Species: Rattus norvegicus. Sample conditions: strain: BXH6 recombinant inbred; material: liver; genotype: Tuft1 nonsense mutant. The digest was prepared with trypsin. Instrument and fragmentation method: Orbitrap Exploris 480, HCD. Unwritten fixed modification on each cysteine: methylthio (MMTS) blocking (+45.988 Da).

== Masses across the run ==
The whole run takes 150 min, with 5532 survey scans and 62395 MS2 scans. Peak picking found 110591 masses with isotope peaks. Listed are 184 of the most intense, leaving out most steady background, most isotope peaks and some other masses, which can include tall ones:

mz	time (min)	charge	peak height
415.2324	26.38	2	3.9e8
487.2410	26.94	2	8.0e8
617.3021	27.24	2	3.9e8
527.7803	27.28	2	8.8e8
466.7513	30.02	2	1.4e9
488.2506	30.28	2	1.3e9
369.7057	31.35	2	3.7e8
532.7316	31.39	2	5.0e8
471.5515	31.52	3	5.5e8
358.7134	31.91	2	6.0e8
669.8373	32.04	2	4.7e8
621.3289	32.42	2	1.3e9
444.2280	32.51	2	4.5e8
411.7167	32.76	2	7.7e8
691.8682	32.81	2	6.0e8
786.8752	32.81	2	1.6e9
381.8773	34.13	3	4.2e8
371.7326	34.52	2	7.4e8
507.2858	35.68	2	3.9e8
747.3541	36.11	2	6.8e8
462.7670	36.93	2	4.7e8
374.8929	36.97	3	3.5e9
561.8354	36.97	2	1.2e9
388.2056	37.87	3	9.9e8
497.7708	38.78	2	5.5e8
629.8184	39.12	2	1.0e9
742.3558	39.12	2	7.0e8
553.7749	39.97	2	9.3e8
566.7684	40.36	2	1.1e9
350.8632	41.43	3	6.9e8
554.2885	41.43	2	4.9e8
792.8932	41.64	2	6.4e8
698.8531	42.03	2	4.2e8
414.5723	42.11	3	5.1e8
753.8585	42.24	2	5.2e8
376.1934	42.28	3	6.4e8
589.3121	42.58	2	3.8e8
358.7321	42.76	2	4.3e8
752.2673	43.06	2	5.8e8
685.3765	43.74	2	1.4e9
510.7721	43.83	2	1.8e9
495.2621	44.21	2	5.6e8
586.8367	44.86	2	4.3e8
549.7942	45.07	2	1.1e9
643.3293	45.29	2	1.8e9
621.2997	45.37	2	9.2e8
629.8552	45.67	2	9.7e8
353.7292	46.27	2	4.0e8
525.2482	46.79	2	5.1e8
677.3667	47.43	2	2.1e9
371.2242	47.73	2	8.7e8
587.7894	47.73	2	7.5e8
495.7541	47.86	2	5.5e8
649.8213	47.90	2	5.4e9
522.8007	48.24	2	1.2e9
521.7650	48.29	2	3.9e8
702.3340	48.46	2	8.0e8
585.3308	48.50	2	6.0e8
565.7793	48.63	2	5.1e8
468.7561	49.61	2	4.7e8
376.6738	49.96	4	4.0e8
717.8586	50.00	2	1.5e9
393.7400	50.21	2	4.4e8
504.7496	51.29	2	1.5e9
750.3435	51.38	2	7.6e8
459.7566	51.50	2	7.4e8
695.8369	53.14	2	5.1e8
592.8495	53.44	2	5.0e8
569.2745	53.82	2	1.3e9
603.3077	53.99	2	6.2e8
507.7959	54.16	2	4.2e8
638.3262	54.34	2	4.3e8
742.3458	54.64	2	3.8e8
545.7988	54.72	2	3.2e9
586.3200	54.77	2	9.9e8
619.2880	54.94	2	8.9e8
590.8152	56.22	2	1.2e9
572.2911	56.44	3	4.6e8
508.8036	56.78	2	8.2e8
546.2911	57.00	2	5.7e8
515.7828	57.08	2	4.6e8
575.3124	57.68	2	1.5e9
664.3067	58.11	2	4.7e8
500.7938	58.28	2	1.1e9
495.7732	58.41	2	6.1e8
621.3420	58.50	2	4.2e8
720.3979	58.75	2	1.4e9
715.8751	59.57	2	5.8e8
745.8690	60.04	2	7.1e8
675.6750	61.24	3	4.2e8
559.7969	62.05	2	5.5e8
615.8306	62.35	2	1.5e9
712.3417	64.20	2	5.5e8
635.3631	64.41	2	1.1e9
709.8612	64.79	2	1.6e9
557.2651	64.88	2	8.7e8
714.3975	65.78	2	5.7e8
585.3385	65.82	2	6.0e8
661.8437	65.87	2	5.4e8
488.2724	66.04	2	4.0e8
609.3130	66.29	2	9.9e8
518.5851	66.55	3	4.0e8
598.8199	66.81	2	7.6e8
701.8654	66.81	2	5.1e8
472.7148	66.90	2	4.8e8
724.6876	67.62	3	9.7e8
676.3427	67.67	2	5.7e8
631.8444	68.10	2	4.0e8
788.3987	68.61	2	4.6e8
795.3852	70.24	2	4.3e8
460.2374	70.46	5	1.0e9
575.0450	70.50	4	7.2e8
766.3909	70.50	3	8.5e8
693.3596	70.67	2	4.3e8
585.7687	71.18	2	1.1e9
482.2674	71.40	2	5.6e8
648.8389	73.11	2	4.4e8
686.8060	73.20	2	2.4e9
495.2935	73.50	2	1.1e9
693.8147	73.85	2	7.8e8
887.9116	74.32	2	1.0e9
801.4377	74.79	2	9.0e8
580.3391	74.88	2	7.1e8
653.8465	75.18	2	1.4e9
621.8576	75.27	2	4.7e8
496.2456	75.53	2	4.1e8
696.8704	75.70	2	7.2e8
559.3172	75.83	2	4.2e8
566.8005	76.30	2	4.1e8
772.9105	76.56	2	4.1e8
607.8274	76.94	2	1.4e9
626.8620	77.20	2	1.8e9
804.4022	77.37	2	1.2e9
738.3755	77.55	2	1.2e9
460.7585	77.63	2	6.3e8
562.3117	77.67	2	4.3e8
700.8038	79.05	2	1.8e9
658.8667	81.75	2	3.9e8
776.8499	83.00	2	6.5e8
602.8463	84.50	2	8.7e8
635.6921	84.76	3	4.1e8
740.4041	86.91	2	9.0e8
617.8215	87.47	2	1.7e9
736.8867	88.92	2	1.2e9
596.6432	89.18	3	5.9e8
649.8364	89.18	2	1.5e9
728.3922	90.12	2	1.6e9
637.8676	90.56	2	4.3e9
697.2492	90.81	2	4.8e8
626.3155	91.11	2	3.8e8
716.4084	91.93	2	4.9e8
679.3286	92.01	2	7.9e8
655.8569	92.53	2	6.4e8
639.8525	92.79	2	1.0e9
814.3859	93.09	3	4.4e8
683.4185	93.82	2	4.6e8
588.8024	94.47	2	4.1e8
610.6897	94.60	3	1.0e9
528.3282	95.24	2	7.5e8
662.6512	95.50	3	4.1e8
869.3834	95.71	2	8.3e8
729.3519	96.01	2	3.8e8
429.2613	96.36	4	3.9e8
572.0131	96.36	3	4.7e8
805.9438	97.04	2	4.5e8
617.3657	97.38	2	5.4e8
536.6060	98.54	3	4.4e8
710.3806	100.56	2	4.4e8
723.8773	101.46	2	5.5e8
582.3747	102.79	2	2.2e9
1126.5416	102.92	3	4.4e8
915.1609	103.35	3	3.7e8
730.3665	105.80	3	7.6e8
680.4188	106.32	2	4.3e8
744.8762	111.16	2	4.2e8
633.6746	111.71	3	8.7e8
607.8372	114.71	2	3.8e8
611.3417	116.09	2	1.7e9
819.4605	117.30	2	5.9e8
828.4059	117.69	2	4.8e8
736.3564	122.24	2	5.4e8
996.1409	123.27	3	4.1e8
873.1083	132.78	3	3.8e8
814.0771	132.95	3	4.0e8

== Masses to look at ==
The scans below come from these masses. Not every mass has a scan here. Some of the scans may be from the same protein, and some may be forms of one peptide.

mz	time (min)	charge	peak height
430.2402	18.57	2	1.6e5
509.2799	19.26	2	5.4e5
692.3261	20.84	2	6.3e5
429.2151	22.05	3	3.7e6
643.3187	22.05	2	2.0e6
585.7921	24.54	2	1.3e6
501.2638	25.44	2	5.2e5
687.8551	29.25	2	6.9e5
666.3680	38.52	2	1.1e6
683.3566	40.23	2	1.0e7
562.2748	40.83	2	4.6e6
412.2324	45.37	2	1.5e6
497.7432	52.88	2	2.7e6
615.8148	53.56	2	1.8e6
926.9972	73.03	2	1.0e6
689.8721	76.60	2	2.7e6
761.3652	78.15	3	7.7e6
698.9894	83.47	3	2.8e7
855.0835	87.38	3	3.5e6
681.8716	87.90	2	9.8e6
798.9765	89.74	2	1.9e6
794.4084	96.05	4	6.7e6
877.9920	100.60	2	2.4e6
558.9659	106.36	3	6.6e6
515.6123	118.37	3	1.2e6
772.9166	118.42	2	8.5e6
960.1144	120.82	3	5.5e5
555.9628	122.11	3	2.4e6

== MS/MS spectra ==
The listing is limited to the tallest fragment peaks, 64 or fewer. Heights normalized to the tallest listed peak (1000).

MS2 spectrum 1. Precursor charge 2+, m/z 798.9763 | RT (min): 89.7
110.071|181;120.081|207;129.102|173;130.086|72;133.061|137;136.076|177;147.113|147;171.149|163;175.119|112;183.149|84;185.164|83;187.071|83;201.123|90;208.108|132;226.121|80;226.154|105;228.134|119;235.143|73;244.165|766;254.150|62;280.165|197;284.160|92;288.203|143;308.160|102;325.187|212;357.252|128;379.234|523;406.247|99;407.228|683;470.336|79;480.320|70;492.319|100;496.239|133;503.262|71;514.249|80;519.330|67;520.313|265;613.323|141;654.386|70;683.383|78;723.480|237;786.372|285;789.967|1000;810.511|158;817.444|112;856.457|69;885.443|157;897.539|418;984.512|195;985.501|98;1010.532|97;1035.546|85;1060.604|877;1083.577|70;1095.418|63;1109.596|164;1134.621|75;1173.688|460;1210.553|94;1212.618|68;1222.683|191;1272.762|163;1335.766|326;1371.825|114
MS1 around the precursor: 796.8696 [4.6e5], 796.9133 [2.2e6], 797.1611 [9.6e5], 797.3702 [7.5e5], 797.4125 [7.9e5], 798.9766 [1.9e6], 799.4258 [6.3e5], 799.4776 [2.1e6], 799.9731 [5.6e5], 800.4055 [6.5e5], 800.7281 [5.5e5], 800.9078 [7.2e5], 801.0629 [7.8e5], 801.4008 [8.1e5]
Rank 1: QPVVIYSSPGVLLPK
Probability: 0.99
Labelled peaks:
129.10 y(1)-H2O
130.09 y(1)-NH3
136.08 Y immonium
147.11 y(1)
208.11 b(2)-H2O
226.12 b(2)
226.15 y(2)-H2O
244.17 y(2)
254.15 PGV internal
308.16 b(3)-NH3
325.19 b(3)
357.25 y(3)
406.25 b(4)-H2O
407.23 b(4)-NH3
470.34 y(4)
480.32 PGVLL internal
519.33 b(5)-H2O
520.31 b(5)-NH3
683.38 b(6)-NH3
723.48 y(7)
789.97 precursor-H2O²⁺
810.51 y(8)
856.46 b(8)-H2O
897.54 y(9)
1010.53 b(10)-H2O
1060.60 y(10)
1109.60 b(11)-H2O
1173.69 y(11)
1222.68 b(12)-H2O
1272.76 y(12)
1335.77 b(13)-H2O
1371.83 y(13)

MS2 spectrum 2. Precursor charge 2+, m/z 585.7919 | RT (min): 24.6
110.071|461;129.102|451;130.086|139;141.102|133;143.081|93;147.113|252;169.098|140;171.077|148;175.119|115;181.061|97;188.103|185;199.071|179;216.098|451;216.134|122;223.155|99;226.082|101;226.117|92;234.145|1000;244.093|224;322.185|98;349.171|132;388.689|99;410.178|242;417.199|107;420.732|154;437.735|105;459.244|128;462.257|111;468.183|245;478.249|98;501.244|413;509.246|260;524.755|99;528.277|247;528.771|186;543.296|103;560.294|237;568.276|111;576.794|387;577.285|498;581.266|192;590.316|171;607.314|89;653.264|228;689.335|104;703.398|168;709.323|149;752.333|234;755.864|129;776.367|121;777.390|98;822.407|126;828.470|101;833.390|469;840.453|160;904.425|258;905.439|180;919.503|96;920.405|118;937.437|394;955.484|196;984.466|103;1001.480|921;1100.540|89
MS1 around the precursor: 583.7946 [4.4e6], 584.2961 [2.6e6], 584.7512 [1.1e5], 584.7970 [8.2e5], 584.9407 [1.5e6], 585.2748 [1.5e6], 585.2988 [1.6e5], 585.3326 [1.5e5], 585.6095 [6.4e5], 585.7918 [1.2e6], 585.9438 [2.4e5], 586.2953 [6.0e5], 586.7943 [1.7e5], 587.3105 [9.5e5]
Rank 1: NTDHIQLDSK
Probability: 0.99
Labelled peaks:
110.07 H immonium
129.10 y(1)-H2O
130.09 y(1)-NH3
147.11 y(1)
188.10 a(2)
199.07 b(2)-NH3
216.10 b(2)
216.13 y(2)-H2O
234.15 y(2)
349.17 y(3)
420.73 y(7)²⁺
462.26 y(4)
468.18 b(4)
478.25 y(8)²⁺
528.77 y(9)²⁺
581.27 b(5)
590.32 y(5)
703.40 y(6)
709.32 b(6)
822.41 b(7)
840.45 y(7)
920.41 b(8)-NH3
937.44 b(8)
955.48 y(8)
Another precursor seems to contribute: NESGGHAVPAGSETHFR [z=3] - y(1) 175.12, b(2) 244.09, y(2) 322.19, y(3) 459.24, y(4) 560.29, b(7) 653.26, y(5) 689.34, b(8) 752.33, y(6) 776.37, y(7) 833.39, y(8) 904.43, y(9) 1001.48, y(10) 1100.54

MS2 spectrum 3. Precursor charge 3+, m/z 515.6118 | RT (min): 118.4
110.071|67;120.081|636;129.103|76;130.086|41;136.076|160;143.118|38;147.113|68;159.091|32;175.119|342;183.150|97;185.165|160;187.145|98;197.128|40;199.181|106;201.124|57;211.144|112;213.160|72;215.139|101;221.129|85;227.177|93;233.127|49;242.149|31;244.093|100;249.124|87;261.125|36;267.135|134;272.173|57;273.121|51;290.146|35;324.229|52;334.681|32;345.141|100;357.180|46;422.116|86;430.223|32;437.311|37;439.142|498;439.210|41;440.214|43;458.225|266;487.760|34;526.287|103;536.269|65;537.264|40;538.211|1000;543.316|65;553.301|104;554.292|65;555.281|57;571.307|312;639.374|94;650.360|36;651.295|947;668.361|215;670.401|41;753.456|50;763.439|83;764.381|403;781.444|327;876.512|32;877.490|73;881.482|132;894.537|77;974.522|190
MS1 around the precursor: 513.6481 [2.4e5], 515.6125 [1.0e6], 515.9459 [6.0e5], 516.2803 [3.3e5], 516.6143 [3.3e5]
Rank 1: LTDQLPLIIVCDR
Probability: 0.99
Labelled peaks:
175.12 y(1)
183.15 LP-CO internal
185.17 IV-CO internal
187.15 a(2)
197.13 b(2)-H2O
199.18 LI-CO internal
211.14 LP internal
213.16 IV internal
215.14 b(2)
227.18 LI internal
242.15 QL internal
244.09 DQ internal
273.12 y(2)-NH3
290.15 y(2)
324.23 LPL internal
345.14 TDQ internal
357.18 DQL internal
422.12 y(3)-NH3
437.31 LPLI internal
439.14 y(3)
440.21 b(4)-H2O
458.23 b(4)
487.76 y(8)²⁺
538.21 y(4)
543.32 a(5)
553.30 b(5)-H2O
571.31 b(5)
651.30 y(5)
668.36 b(6)
763.44 b(7)-H2O
764.38 y(6)
781.44 b(7)
876.51 b(8)-H2O
894.54 b(8)
974.52 y(8)

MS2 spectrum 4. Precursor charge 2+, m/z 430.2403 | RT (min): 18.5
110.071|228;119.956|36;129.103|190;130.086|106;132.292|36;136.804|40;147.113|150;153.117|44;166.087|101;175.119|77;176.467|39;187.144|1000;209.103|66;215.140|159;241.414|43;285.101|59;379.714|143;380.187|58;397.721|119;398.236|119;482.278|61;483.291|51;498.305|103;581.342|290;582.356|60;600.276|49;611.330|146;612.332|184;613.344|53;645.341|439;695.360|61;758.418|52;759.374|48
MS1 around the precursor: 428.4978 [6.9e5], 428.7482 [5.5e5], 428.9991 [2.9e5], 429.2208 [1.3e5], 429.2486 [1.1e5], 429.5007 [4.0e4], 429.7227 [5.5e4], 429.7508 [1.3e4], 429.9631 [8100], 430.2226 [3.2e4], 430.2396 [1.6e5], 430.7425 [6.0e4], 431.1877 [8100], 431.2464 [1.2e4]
Rank 1: TIM[Oxidation]HTIK
Probability: 0.98
Labelled peaks:
110.07 H immonium
129.10 y(1)-H2O
130.09 y(1)-NH3
147.11 y(1)
187.14 a(2)
215.14 b(2)
285.10 M[Oxidation]H internal
379.71 y(6)²⁺
498.31 y(4)
581.34 y(5)-CH4SO
600.28 b(5)
645.34 y(5)
695.36 b(6)-H2O
758.42 y(6)

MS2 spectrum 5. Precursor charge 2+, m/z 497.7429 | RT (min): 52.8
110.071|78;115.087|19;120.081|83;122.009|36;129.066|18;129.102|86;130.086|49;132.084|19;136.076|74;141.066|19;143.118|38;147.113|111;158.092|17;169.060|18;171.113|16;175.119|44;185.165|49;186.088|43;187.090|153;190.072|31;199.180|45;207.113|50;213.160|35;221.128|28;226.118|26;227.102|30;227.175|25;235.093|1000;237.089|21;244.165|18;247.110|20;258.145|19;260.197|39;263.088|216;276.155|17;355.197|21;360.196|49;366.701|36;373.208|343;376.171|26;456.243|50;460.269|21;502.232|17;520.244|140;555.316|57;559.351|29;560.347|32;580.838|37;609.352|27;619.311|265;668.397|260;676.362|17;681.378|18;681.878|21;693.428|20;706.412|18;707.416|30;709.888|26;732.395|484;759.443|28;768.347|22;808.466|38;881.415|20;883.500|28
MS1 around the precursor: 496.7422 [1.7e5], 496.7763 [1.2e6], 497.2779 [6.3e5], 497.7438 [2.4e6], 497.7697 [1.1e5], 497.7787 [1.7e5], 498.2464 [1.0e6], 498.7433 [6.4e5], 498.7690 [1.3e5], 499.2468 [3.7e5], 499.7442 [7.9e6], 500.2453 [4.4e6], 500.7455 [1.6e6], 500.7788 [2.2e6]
Rank 1: CIIVM[Oxidation]PEK
Probability: 0.99
Labelled peaks:
122.01 a(1)
129.10 y(1)-H2O
130.09 y(1)-NH3
147.11 y(1)
185.17 IV-CO internal
199.18 II-CO internal
213.16 IV internal
227.10 PE internal
227.18 II internal
235.09 a(2)
247.11 VM[Oxidation] internal
258.15 y(2)-H2O
263.09 b(2)
276.16 y(2)
355.20 y(3)-H2O
360.20 IVM[Oxidation] internal
366.70 y(6)²⁺
373.21 y(3)
376.17 b(3)
456.24 y(4)-CH4SO
502.23 y(4)-H2O
520.24 y(4)
555.32 y(5)-CH4SO
619.31 y(5)
668.40 y(6)-CH4SO
732.40 y(6)

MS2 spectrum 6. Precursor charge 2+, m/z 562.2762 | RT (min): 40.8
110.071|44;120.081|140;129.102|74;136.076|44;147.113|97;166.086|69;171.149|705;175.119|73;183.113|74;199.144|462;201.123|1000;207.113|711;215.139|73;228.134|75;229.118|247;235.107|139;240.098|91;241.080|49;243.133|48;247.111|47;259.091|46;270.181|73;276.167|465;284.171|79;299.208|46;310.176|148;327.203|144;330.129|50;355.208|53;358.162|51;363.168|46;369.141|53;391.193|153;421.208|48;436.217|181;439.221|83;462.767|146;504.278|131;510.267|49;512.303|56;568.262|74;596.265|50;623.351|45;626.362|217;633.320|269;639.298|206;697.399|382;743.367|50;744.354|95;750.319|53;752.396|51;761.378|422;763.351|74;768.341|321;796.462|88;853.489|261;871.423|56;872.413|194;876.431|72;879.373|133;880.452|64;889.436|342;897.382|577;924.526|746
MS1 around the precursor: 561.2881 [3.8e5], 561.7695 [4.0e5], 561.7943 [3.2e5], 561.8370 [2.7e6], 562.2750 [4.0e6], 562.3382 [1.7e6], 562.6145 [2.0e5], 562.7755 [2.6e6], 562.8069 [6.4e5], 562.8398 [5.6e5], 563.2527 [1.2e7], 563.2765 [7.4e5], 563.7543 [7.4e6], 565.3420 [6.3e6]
Rank 1: SFQQELDTR
Probability: 0.99
Labelled peaks:
120.08 F immonium
175.12 y(1)
207.11 a(2)
235.11 b(2)
276.17 y(2)
358.16 ELD internal
363.17 b(3)
391.19 y(3)
436.22 y(7)-H2O²⁺
504.28 y(4)
633.32 y(5)
743.37 y(6)-H2O
744.35 y(6)-NH3
761.38 y(6)
871.42 y(7)-H2O
872.41 y(7)-NH3
889.44 y(7)
Another precursor seems to contribute: VVAGVASALAHK [z=2] - y(1) 147.11, b(2) 199.14, b(3) 270.18, y(2) 284.17, b(4) 327.20, y(3) 355.21, y(6) 626.36, y(7) 697.40, y(8) 796.46, y(9) 853.49, y(10) 924.53

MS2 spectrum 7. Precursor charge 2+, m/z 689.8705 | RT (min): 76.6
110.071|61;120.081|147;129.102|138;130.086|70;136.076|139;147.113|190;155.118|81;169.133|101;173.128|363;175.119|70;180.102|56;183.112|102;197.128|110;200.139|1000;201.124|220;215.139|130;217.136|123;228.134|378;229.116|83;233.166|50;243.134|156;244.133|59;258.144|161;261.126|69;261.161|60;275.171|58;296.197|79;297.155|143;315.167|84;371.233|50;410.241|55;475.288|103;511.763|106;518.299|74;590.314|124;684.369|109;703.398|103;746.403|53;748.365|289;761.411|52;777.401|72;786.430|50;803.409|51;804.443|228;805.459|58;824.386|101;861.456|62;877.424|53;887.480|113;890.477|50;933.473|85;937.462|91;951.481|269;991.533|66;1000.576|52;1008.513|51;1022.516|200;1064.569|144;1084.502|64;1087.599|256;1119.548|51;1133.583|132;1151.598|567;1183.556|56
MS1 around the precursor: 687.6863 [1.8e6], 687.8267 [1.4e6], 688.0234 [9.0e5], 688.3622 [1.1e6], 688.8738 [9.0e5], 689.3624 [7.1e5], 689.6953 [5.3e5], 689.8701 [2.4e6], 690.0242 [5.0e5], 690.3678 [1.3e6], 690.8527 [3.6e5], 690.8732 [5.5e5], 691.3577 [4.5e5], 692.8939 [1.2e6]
Rank 1: NISLM[Oxidation]TLDSLQK
Probability: 0.99
Labelled peaks:
129.10 y(1)-H2O
130.09 y(1)-NH3
147.11 y(1)
173.13 IS-CO internal
183.11 IS-H2O internal
197.13 TL-H2O internal
200.14 a(2)
201.12 IS internal
215.14 TL internal
228.13 b(2)
258.14 y(2)-NH3
261.13 LM[Oxidation] internal
275.17 y(2)
297.16 b(3)-H2O
315.17 b(3)
410.24 b(4)-H2O
475.29 y(4)
590.31 y(5)
703.40 y(6)
786.43 y(7)-H2O
804.44 y(7)
887.48 y(8)-CH4SO
933.47 y(8)-H2O
951.48 y(8)
1064.57 y(9)
1087.60 y(10)-CH4SO
1133.58 y(10)-H2O
1151.60 y(10)

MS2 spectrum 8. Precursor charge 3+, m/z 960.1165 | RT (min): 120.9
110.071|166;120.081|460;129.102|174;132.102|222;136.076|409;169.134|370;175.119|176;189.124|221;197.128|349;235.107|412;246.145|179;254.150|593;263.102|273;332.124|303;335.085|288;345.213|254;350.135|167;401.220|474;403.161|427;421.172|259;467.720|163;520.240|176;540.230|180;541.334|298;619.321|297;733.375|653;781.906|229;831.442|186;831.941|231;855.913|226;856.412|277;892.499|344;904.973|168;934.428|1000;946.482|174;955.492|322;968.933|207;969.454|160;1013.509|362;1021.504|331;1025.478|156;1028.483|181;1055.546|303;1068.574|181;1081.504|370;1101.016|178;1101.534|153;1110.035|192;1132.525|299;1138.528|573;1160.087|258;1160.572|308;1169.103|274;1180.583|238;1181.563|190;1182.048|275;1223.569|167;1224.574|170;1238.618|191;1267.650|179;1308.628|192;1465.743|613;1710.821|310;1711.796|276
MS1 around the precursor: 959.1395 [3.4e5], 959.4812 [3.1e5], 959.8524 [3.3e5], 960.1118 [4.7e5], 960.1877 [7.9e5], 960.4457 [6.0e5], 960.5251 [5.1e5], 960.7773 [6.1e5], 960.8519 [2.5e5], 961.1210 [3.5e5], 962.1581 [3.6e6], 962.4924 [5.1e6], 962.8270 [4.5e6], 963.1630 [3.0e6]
Rank 1: DFSAVEGVSM[Oxidation]EPGTFNLFPCYQIHK
Probability: 0.90
Labelled peaks:
110.07 H immonium
120.08 F immonium
129.10 y(1)-H2O
136.08 Y immonium
235.11 a(2)
263.10 b(2)
332.12 b(3)-H2O
350.14 b(3)
403.16 b(4)-H2O
421.17 b(4)
467.72 y(7)²⁺
520.24 b(5)
855.91 y(14)²⁺
856.41 y(14)²⁺+i
934.43 y(7)
1081.50 y(8)
1308.63 y(10)
1710.82 y(14)

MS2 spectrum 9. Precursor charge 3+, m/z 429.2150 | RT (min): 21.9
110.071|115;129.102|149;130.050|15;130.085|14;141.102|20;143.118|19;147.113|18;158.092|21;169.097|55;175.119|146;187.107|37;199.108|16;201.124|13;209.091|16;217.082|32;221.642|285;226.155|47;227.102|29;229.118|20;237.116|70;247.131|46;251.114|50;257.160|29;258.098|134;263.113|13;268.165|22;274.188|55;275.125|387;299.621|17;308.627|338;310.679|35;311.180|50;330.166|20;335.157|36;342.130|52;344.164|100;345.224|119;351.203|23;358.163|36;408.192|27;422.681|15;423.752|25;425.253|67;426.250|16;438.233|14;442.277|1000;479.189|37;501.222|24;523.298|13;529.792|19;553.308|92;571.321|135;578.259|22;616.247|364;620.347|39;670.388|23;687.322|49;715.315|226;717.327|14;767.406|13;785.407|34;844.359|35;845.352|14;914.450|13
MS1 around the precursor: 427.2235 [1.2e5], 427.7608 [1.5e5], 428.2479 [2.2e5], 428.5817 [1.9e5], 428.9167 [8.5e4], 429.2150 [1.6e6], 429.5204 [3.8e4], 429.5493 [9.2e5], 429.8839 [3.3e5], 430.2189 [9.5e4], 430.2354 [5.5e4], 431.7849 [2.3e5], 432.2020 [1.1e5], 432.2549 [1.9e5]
Rank 1: HHPEDVEPAVR
Probability: 0.99
Labelled peaks:
110.07 H immonium
141.10 PA-CO internal
158.09 y(1)-NH3
169.10 PA internal
175.12 y(1)
199.11 PE-CO internal
201.12 VE-CO internal
209.09 PE-H2O internal
221.64 y(4)²⁺
227.10 PE internal
229.12 VE internal
247.13 a(2)
251.11 b(4)²⁺
257.16 y(2)-NH3
268.17 PAV internal
274.19 y(2)
275.13 b(2)
299.62 b(5)-H2O²⁺
308.63 b(5)²⁺
342.13 PED internal
345.22 y(3)
358.16 b(6)²⁺
422.68 b(7)²⁺
425.25 y(4)-NH3
442.28 y(4)
479.19 HPED internal
501.22 b(4)
553.31 y(5)-H2O
571.32 y(5)
616.25 b(5)
670.39 y(6)
687.32 a(6)
715.32 b(6)
767.41 y(7)-H2O
844.36 b(7)
914.45 y(8)

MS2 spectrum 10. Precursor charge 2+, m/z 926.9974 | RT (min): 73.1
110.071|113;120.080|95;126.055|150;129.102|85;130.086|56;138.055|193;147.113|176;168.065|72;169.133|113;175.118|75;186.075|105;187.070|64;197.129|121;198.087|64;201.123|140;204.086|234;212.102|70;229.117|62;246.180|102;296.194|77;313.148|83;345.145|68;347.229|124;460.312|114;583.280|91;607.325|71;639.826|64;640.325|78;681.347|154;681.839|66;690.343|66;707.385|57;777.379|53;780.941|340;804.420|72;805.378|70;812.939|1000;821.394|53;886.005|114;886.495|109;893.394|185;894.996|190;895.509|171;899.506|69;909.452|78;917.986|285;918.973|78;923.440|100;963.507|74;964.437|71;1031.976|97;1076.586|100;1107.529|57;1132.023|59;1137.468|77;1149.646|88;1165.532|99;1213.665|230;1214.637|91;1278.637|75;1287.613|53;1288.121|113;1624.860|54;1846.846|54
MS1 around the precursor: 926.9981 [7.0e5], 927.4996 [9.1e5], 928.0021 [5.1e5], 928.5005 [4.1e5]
Rank 1: EVPNTVHLM[Oxidation]QLDITVK
Probability: 0.99
Labelled peaks:
110.07 H immonium
129.10 y(1)-H2O
130.09 y(1)-NH3
147.11 y(1)
201.12 a(2)
212.10 PN internal
229.12 b(2)
246.18 y(2)
313.15 PNT internal
347.23 y(3)
460.31 y(4)
583.28 b(10)²⁺
607.33 y(10)²⁺
639.83 b(11)²⁺
640.33 b(6)
707.39 y(12)²⁺
777.38 b(7)
804.42 b(14)²⁺
812.94 y(14)²⁺
895.00 precursor-CH4SO²⁺
917.99 precursor-H2O²⁺
963.51 y(8)
1076.59 y(9)
1213.67 y(10)
1214.64 b(11)-CH4SO
1278.64 b(11)
1624.86 y(14)

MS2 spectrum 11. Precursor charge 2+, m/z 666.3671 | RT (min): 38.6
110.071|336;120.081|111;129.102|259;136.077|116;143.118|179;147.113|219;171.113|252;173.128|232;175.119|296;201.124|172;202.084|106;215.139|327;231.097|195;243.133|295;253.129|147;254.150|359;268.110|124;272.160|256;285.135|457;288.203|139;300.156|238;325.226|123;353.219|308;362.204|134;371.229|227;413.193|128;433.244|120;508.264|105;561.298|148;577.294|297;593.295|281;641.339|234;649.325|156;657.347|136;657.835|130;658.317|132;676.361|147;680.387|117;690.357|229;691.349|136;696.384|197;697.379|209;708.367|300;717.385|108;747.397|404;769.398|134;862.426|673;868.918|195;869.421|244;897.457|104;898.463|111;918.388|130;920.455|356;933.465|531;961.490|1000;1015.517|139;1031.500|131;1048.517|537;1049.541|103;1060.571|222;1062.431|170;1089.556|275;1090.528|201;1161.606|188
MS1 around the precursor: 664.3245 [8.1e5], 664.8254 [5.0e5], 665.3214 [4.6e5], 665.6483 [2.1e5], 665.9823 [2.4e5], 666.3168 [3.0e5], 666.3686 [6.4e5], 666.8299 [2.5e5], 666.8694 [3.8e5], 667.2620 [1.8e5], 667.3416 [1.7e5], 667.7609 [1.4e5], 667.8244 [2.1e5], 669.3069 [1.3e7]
Rank 1: VATVVDSVQASQK
Probability: 0.99
Labelled peaks:
129.10 y(1)-H2O
143.12 a(2)
147.11 y(1)
171.11 b(2)
254.15 b(3)-H2O
272.16 b(3)
353.22 b(4)-H2O
362.20 y(3)
371.23 b(4)
433.24 y(4)
561.30 y(5)
747.40 y(7)
862.43 y(8)
961.49 y(9)
1060.57 y(10)
1161.61 y(11)

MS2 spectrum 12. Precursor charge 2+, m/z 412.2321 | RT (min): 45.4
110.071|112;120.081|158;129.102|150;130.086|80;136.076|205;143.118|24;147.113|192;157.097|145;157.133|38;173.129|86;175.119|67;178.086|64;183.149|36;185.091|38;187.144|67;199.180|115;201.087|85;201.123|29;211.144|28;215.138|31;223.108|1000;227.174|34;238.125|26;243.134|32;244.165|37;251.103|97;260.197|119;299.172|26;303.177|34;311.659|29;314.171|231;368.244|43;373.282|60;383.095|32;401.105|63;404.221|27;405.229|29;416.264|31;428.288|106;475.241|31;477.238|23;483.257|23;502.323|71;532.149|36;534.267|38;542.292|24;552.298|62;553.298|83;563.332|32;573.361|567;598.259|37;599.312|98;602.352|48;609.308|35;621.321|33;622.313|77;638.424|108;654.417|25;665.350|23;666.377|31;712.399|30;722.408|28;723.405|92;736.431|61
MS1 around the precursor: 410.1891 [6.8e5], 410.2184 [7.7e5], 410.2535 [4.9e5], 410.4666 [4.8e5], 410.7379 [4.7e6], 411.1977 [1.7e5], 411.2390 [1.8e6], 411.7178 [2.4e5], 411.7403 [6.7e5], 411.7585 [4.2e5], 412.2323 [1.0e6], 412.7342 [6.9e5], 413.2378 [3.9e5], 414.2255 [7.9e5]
Rank 1: SYAELIK
Probability: 0.99
Labelled peaks:
129.10 y(1)-H2O
130.09 y(1)-NH3
136.08 Y immonium
147.11 y(1)
199.18 LI-CO internal
201.09 AE internal
215.14 EL-CO internal
223.11 a(2)
227.17 LI internal
243.13 EL internal
251.10 b(2)
260.20 y(2)
314.17 AEL internal
373.28 y(3)
477.24 YAEL internal
502.32 y(4)
573.36 y(5)
736.43 y(6)

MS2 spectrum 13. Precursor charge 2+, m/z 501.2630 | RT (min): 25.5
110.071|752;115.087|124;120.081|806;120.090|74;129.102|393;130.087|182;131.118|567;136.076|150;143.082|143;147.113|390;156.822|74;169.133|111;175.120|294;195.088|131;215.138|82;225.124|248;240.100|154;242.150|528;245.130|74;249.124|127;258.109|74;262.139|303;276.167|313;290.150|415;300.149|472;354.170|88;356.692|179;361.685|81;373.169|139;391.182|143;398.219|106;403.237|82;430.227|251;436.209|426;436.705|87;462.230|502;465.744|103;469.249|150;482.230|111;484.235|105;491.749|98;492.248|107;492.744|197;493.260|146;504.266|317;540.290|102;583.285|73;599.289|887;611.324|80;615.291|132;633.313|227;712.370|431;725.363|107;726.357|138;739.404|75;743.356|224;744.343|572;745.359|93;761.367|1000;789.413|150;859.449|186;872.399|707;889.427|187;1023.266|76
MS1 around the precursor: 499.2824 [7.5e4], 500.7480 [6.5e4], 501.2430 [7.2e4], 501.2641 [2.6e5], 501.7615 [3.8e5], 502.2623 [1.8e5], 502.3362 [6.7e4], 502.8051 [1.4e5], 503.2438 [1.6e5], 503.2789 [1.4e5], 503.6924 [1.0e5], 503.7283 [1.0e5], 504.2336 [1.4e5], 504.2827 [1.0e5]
Rank 1: AAFLHGETR
Probability: 0.99
Labelled peaks:
110.07 H immonium
115.09 a(2)
120.08 F immonium
143.08 b(2)
175.12 y(1)
195.09 HG internal
276.17 y(2)
290.15 b(3)
300.15 y(5)²⁺
356.69 y(6)²⁺
398.22 FLH internal
403.24 b(4)
430.23 y(7)²⁺
462.23 y(4)
465.74 y(8)²⁺
492.25 precursor-H2O²⁺
492.74 precursor-NH3²⁺
540.29 b(5)
599.29 y(5)
712.37 y(6)
726.36 b(7)
859.45 y(7)

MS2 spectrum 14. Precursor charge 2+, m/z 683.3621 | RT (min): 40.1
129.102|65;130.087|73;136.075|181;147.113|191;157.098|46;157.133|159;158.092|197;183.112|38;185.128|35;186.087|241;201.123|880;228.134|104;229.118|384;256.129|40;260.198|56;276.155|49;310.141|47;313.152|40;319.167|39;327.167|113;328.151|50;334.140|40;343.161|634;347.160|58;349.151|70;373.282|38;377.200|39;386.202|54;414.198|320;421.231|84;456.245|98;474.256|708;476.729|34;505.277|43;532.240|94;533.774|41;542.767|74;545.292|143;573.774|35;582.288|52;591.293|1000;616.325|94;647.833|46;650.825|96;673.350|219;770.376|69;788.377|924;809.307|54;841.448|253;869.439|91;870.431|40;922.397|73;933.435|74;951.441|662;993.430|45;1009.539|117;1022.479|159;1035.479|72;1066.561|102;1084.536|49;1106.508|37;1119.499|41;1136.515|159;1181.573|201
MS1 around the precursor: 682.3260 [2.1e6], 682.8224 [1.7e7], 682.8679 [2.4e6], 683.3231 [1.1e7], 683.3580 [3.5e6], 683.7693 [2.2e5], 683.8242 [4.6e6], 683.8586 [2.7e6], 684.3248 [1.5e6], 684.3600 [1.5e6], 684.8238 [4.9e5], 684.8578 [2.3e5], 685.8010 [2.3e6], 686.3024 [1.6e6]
Rank 1: ALPSQHEDDILK
Probability: 0.90
Labelled peaks:
129.10 y(1)-H2O
130.09 y(1)-NH3
147.11 y(1)
157.13 a(2)
185.13 b(2)
260.20 y(2)
313.15 PSQ internal
373.28 y(3)
542.77 y(9)²⁺
582.29 y(10)-H2O²⁺
591.29 y(10)²⁺
616.33 b(6)-H2O
647.83 y(11)²⁺
869.44 y(7)
993.43 b(9)
1084.54 y(9)
1106.51 b(10)
1181.57 y(10)

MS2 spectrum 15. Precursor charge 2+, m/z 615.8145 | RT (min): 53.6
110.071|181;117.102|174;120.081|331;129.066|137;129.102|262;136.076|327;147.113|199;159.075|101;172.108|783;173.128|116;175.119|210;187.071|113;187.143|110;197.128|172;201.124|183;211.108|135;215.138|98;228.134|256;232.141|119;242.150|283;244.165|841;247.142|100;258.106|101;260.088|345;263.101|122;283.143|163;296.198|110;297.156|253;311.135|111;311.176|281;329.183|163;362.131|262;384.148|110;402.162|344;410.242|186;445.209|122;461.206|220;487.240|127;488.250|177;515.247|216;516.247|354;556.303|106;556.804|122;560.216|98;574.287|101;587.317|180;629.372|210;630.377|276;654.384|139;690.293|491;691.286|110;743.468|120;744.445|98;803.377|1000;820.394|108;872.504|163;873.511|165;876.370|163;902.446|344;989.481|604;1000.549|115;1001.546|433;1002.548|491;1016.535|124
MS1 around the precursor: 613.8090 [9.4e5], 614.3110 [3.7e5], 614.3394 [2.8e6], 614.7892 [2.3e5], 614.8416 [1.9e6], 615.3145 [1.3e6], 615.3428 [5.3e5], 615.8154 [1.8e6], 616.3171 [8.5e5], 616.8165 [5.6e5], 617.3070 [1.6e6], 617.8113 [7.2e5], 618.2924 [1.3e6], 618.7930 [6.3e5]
Rank 1: GALSVISEDDPK
Probability: 0.99
Labelled peaks:
129.07 b(2)
129.10 y(1)-H2O
147.11 y(1)
242.15 b(3)
244.17 y(2)
329.18 b(4)
410.24 b(5)-H2O
690.29 y(6)
803.38 y(7)
902.45 y(8)
989.48 y(9)

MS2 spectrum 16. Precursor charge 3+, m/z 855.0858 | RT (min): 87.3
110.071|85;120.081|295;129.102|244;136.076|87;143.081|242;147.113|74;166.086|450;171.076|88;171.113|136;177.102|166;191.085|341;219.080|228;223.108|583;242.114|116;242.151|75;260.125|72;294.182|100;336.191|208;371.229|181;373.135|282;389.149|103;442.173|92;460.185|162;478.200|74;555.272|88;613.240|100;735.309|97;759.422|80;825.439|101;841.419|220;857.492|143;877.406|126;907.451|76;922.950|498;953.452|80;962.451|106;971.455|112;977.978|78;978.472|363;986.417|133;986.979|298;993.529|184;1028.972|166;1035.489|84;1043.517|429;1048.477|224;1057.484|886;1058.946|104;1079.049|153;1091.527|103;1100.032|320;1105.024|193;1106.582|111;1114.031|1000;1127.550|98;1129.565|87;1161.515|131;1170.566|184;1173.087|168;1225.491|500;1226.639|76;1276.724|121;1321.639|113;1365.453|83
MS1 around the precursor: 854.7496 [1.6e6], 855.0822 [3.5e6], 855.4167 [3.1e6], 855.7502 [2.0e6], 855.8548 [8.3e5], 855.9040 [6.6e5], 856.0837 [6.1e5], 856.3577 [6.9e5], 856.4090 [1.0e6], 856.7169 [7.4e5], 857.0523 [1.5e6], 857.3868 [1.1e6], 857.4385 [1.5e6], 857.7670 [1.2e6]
Rank 1: SMSTALQYCQQGLIHPHTGAVFK
Probability: 0.99
Labelled peaks:
110.07 H immonium
120.08 F immonium
129.10 y(1)-H2O
136.08 Y immonium
147.11 y(1)
191.09 a(2)
219.08 b(2)
242.11 STA-H2O internal
260.13 STA internal
294.18 y(2)
389.15 b(4)-H2O
460.19 b(5)-H2O
478.20 b(5)
759.42 y(7)
841.42 y(15)²⁺
922.95 y(16)²⁺
962.45 b(17)-H2O²⁺
971.46 b(17)²⁺
977.98 y(17)-H2O²⁺
978.47 y(17)-NH3²⁺
986.98 y(17)²⁺
993.53 y(9)
1043.52 y(18)²⁺
1079.05 y(19)²⁺
1129.57 y(20)²⁺
1173.09 y(21)²⁺
1276.72 y(12)

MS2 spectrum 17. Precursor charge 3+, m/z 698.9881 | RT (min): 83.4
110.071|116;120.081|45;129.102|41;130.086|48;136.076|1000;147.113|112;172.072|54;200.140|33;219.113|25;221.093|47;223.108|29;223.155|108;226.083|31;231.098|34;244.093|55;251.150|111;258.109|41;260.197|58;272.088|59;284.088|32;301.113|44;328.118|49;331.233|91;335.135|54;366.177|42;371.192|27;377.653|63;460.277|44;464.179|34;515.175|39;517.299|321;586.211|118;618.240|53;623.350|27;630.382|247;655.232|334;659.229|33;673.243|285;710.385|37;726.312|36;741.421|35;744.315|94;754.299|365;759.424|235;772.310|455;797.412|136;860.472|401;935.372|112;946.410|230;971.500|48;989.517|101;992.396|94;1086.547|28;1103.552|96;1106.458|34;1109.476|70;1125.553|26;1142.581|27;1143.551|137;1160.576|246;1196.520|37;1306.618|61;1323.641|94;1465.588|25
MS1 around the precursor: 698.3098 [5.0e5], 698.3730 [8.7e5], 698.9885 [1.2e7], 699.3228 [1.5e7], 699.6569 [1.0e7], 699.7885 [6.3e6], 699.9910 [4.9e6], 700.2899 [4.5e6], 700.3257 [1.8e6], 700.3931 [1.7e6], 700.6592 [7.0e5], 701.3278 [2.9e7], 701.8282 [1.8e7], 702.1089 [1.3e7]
Rank 1: HIDCASVYGNETEIGEALK
Probability: 0.99
Labelled peaks:
110.07 H immonium
129.10 y(1)-H2O
130.09 y(1)-NH3
136.08 Y immonium
147.11 y(1)
172.07 GN internal
221.09 YG internal
223.16 a(2)
226.08 NE-H2O internal
231.10 ET internal
244.09 NE internal
251.15 b(2)
258.11 GEA internal
260.20 y(2)
301.11 GNE internal
328.12 b(6)-H2O²⁺
331.23 y(3)
335.14 YGN internal
366.18 b(3)
371.19 IGEA internal
377.65 b(7)-H2O²⁺
460.28 y(4)
464.18 YGNE internal
515.18 b(4)
517.30 y(5)
586.21 b(5)
618.24 b(11)²⁺
630.38 y(6)
655.23 b(6)-H2O
673.24 b(6)
744.32 a(7)
754.30 b(7)-H2O
759.42 y(7)
772.31 b(7)
860.47 y(8)
935.37 b(8)
971.50 y(9)-H2O
989.52 y(9)
992.40 b(9)
1103.55 y(10)
1143.55 y(11)-NH3
1160.58 y(11)
1306.62 y(12)-NH3
1323.64 y(12)

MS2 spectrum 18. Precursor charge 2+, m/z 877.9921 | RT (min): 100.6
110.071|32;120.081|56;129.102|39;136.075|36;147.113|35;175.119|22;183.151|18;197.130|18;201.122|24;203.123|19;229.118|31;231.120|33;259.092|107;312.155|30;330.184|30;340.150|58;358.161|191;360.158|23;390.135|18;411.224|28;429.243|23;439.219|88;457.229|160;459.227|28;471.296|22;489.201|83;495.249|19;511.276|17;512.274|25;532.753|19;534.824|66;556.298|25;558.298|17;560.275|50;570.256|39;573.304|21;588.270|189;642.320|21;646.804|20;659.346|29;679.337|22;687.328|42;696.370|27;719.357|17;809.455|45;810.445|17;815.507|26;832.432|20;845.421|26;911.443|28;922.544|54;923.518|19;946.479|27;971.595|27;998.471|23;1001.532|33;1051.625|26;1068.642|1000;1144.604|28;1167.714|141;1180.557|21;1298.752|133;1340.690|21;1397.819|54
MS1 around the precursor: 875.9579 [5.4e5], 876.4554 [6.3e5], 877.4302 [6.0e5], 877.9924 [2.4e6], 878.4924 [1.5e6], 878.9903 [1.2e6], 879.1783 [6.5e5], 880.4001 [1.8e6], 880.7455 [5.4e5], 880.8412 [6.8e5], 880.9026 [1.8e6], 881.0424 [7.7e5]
Rank 1: EEVVMVPGVQNSLLLK
Probability: 0.99
Labelled peaks:
129.10 y(1)-H2O
147.11 y(1)
197.13 VP internal
201.12 SL internal
229.12 EV internal
259.09 b(2)
330.18 VVM internal
340.15 b(3)-H2O
358.16 b(3)
439.22 b(4)-H2O
457.23 b(4)
459.23 EVVM internal
534.82 y(10)²⁺
560.28 a(5)
570.26 b(5)-H2O
588.27 b(5)
971.60 y(9)
1068.64 y(10)
1167.71 y(11)
1298.75 y(12)
1397.82 y(13)

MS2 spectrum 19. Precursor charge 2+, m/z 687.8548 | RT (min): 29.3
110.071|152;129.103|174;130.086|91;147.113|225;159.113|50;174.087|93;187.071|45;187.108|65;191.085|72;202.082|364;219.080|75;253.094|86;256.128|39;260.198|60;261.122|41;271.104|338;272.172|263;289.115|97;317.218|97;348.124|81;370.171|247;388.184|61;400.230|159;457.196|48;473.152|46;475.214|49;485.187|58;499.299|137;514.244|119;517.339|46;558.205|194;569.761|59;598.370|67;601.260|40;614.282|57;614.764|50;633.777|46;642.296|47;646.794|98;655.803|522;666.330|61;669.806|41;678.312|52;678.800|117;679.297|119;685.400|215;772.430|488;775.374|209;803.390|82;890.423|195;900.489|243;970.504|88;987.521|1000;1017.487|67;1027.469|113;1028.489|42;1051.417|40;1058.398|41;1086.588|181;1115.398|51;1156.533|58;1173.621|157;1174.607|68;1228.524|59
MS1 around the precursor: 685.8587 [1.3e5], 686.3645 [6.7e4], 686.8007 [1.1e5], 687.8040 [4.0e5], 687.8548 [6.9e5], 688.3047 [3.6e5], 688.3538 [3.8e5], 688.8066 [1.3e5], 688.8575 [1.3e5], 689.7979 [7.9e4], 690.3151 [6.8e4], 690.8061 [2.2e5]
Rank 1: NSSVSQSSVVQPR
Probability: 0.99
Labelled peaks:
159.11 SV-CO internal
174.09 a(2)
187.11 SV internal
202.08 b(2)
261.12 a(3)
271.10 b(3)-H2O
272.17 y(2)
289.12 b(3)
370.17 b(4)-H2O
388.18 b(4)
400.23 y(3)
475.21 b(5)
499.30 y(4)
598.37 y(5)
685.40 y(6)
772.43 y(7)
900.49 y(8)
987.52 y(9)
1086.59 y(10)
1173.62 y(11)
Another precursor seems to contribute: M[Oxidation]AEHSHCSLGLK [z=2] - y(1) 147.11, b(2) 219.08, y(2) 260.20, y(3) 317.22, b(3) 348.12, y(6) 666.33, y(7) 803.39, y(8) 890.42

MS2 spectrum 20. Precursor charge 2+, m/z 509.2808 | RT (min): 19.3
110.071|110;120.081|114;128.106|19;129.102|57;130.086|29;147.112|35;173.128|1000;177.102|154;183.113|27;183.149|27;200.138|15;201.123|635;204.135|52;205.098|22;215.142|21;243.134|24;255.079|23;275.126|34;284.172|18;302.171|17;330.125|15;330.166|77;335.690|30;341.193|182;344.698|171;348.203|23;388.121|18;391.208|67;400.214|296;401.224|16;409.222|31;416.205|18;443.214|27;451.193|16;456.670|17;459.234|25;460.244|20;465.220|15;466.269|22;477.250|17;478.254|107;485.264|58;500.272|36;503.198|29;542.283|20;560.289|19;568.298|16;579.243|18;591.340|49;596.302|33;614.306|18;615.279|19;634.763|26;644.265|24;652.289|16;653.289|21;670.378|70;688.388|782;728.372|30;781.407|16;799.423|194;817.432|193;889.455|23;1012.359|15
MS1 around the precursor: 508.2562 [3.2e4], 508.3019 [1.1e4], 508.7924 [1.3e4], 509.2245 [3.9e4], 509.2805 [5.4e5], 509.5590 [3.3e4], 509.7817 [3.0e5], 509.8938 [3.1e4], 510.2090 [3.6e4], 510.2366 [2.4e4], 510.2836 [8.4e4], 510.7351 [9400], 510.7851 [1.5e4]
Rank 1: SLEPLHHGK
Probability: 0.99
Labelled peaks:
110.07 H immonium
129.10 y(1)-H2O
130.09 y(1)-NH3
147.11 y(1)
173.13 a(2)
183.11 b(2)-H2O
201.12 b(2)
204.14 y(2)
243.13 LE internal
275.13 HH internal
302.17 a(3)
330.17 b(3)
341.19 y(3)
344.70 y(6)²⁺
348.20 PLH internal
400.21 y(7)-H2O²⁺
409.22 y(7)²⁺
460.24 y(4)-H2O
478.25 y(4)
485.26 PLHH internal
500.27 precursor-H2O²⁺
542.28 PLHHG internal
591.34 y(5)
688.39 y(6)
799.42 y(7)-H2O
817.43 y(7)

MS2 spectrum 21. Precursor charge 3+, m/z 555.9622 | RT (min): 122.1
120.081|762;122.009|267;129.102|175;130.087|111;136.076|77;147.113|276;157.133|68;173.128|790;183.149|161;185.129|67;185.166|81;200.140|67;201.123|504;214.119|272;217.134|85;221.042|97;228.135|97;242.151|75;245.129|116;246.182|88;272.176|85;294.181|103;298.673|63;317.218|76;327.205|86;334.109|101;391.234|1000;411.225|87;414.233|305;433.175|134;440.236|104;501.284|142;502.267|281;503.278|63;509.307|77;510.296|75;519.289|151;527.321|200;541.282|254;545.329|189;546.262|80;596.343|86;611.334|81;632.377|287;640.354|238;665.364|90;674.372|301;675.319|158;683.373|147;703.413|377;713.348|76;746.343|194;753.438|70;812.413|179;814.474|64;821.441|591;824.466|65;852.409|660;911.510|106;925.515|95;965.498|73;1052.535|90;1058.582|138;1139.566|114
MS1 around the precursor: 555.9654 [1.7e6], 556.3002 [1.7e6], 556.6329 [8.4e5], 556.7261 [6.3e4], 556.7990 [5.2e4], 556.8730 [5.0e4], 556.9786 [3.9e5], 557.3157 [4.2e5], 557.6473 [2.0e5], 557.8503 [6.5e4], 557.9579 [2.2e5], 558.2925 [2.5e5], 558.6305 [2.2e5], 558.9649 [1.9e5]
Rank 1: TVVNISSLCALQPFK
Probability: 0.99
Labelled peaks:
120.08 F immonium
129.10 y(1)-H2O
130.09 y(1)-NH3
147.11 y(1)
157.13 AL-CO internal
173.13 a(2)
185.13 AL internal
200.14 NI-CO internal
201.12 b(2)
214.12 VN internal
217.13 PF-CO internal
221.04 CA internal
228.14 NI internal
242.15 LQ internal
245.13 PF internal
294.18 y(2)
327.21 VNI internal
391.23 y(3)
414.23 b(4)
501.28 y(4)-H2O
502.27 y(4)-NH3
509.31 b(5)-H2O
510.30 b(5)-NH3
519.29 y(4)
527.32 b(5)
596.34 b(6)-H2O
632.38 y(5)
683.37 b(7)-H2O
703.41 y(6)
814.47 b(8)
852.41 y(7)
965.50 y(8)
1052.54 y(9)
1139.57 y(10)

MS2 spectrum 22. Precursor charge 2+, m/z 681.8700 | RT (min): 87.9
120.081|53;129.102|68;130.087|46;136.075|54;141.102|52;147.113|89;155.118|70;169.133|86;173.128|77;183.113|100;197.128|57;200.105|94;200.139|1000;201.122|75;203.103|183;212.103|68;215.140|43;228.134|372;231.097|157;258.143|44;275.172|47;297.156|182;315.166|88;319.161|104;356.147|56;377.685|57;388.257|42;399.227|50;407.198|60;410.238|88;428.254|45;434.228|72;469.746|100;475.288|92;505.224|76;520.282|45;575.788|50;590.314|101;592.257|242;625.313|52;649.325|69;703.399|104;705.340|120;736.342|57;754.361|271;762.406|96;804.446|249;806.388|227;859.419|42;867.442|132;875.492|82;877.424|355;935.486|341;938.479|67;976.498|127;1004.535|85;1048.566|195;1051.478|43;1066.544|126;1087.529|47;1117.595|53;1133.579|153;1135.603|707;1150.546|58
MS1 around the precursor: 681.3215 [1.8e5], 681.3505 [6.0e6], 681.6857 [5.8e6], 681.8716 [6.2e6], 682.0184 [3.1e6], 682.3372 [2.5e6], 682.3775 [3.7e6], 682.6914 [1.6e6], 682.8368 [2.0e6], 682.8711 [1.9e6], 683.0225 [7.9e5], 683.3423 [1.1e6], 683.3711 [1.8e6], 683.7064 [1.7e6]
Against scan 7, the neutral mass is about 16.00 Da lighter. The peaks in common include scan 7's b(2), b(3), y(1), y(2), y(4), y(5), y(6) and y(7). Shifted by that mass: scan 7's y(8) to 935.49, y(9) to 1048.57, y(10) to 1135.60.
Rank 1: NISLMTLDSLQK
Probability: 0.99
Labelled peaks:
129.10 y(1)-H2O
130.09 y(1)-NH3
147.11 y(1)
173.13 IS-CO internal
183.11 IS-H2O internal
197.13 TL-H2O internal
200.14 a(2)
201.12 IS internal
215.14 TL internal
228.13 b(2)
258.14 y(2)-NH3
275.17 y(2)
297.16 b(3)-H2O
315.17 b(3)
388.26 y(3)
410.24 b(4)-H2O
428.25 b(4)
475.29 y(4)
590.31 y(5)
703.40 y(6)
804.45 y(7)
935.49 y(8)
1048.57 y(9)
1117.60 y(10)-H2O
1135.60 y(10)
Another precursor seems to contribute: TEEELLEIMEK [z=2] - b(2) 231.10, y(3) 407.20, y(4) 520.28, y(5) 649.33, y(6) 762.41, y(7) 875.49, y(8) 1004.54, y(9) 1133.58

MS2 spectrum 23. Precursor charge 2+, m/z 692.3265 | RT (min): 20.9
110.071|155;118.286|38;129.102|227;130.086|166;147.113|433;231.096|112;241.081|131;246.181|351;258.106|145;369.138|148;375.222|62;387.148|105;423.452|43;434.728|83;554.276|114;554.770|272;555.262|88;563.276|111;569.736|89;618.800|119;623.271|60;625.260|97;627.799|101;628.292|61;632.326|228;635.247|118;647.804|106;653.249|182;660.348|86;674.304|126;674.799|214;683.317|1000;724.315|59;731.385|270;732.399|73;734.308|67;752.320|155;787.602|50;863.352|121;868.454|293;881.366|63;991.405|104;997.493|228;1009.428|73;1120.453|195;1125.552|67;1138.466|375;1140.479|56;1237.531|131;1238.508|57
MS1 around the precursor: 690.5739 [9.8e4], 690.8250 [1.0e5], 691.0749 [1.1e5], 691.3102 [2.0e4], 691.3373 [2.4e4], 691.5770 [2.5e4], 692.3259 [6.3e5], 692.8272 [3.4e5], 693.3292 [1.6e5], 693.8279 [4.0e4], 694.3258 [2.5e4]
Rank 1: EEQEHVEQEVK
Probability: 0.99
Labelled peaks:
110.07 H immonium
129.10 y(1)-H2O
130.09 y(1)-NH3
147.11 y(1)
231.10 a(2)
241.08 b(2)-H2O
246.18 y(2)
258.11 EQ internal
369.14 b(3)-H2O
375.22 y(3)
387.15 b(3)
434.73 y(7)²⁺
554.28 y(9)-H2O²⁺
554.77 y(9)-NH3²⁺
563.28 y(9)²⁺
569.74 b(9)²⁺
618.80 y(10)-H2O²⁺
625.26 a(5)
627.80 y(10)²⁺
632.33 y(5)
635.25 b(5)-H2O
653.25 b(5)
683.32 precursor-H2O²⁺
731.39 y(6)
734.31 b(6)-H2O
752.32 b(6)
863.35 b(7)-H2O
868.45 y(7)
881.37 b(7)
991.41 b(8)-H2O
997.49 y(8)
1009.43 b(8)
1120.45 b(9)-H2O
1125.55 y(9)
1138.47 b(9)
1237.53 b(10)

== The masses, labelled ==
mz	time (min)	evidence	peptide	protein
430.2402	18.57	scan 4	TIM[Oxidation]HTIK	Fkbp15
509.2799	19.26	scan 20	SLEPLHHGK	Pex1
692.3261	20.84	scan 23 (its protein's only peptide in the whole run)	EEQEHVEQEVK	Msr1 (rests on one peptide)
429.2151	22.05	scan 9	HHPEDVEPAVR	Akr1a1
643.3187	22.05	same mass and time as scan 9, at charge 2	HHPEDVEPAVR	Akr1a1
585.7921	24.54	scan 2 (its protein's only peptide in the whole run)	NTDHIQLDSK	Rab43 (rests on one peptide)
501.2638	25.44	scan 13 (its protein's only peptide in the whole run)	AAFLHGETR	Rpp30 (rests on one peptide)
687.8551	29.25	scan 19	NSSVSQSSVVQPR	Crybg1
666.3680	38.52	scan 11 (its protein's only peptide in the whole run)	VATVVDSVQASQK	Cavin4 (rests on one peptide)
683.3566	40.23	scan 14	ALPSQHEDDILK	Cyp4f4
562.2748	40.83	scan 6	SFQQELDTR	Tsnax
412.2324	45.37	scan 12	SYAELIK	Usp15
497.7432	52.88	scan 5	CIIVM[Oxidation]PEK	Cbs
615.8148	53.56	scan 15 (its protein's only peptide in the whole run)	GALSVISEDDPK	Fhip2a (rests on one peptide)
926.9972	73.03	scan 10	EVPNTVHLM[Oxidation]QLDITVK	Ndufa6
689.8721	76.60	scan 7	NISLM[Oxidation]TLDSLQK	Cyp4f4 (or a close relative)
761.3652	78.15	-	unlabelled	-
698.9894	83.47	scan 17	HIDCASVYGNETEIGEALK	Akr1a1
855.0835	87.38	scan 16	SMSTALQYCQQGLIHPHTGAVFK	Quinone oxidoreductase-like protein 2 (B0BNC9)
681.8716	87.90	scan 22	NISLMTLDSLQK	Cyp4f4 (or a close relative)
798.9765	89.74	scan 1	QPVVIYSSPGVLLPK	Crat
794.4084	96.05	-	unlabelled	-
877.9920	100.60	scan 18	EEVVMVPGVQNSLLLK	Col14a1
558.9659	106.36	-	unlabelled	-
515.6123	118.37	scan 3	LTDQLPLIIVCDR	Cltc
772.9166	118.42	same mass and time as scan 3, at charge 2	LTDQLPLIIVCDR	Cltc
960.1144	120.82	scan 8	DFSAVEGVSM[Oxidation]EPGTFNLFPCYQIHK	Col14a1
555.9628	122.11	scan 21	TVVNISSLCALQPFK	Spr

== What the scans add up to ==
- Scans 7, 14 and 22: 2 peptides of Cytochrome P450 4F4 (Cyp4f4, P51869). These scans cover residues 194-205 and 277-288 of its 522 residues. 1 of the peptides could also come from a close relative.
- Scans 8 and 18: 2 peptides of Collagen alpha-1(XIV) chain (Col14a1, A6HRH1). These scans cover residues 779-794 and 1240-1264 of its 1794 residues.
- Scans 9 and 17: 2 peptides of Aldo-keto reductase family 1 member A1 (Akr1a1, P51635). These scans cover residues 43-61 and 86-96 of its 325 residues.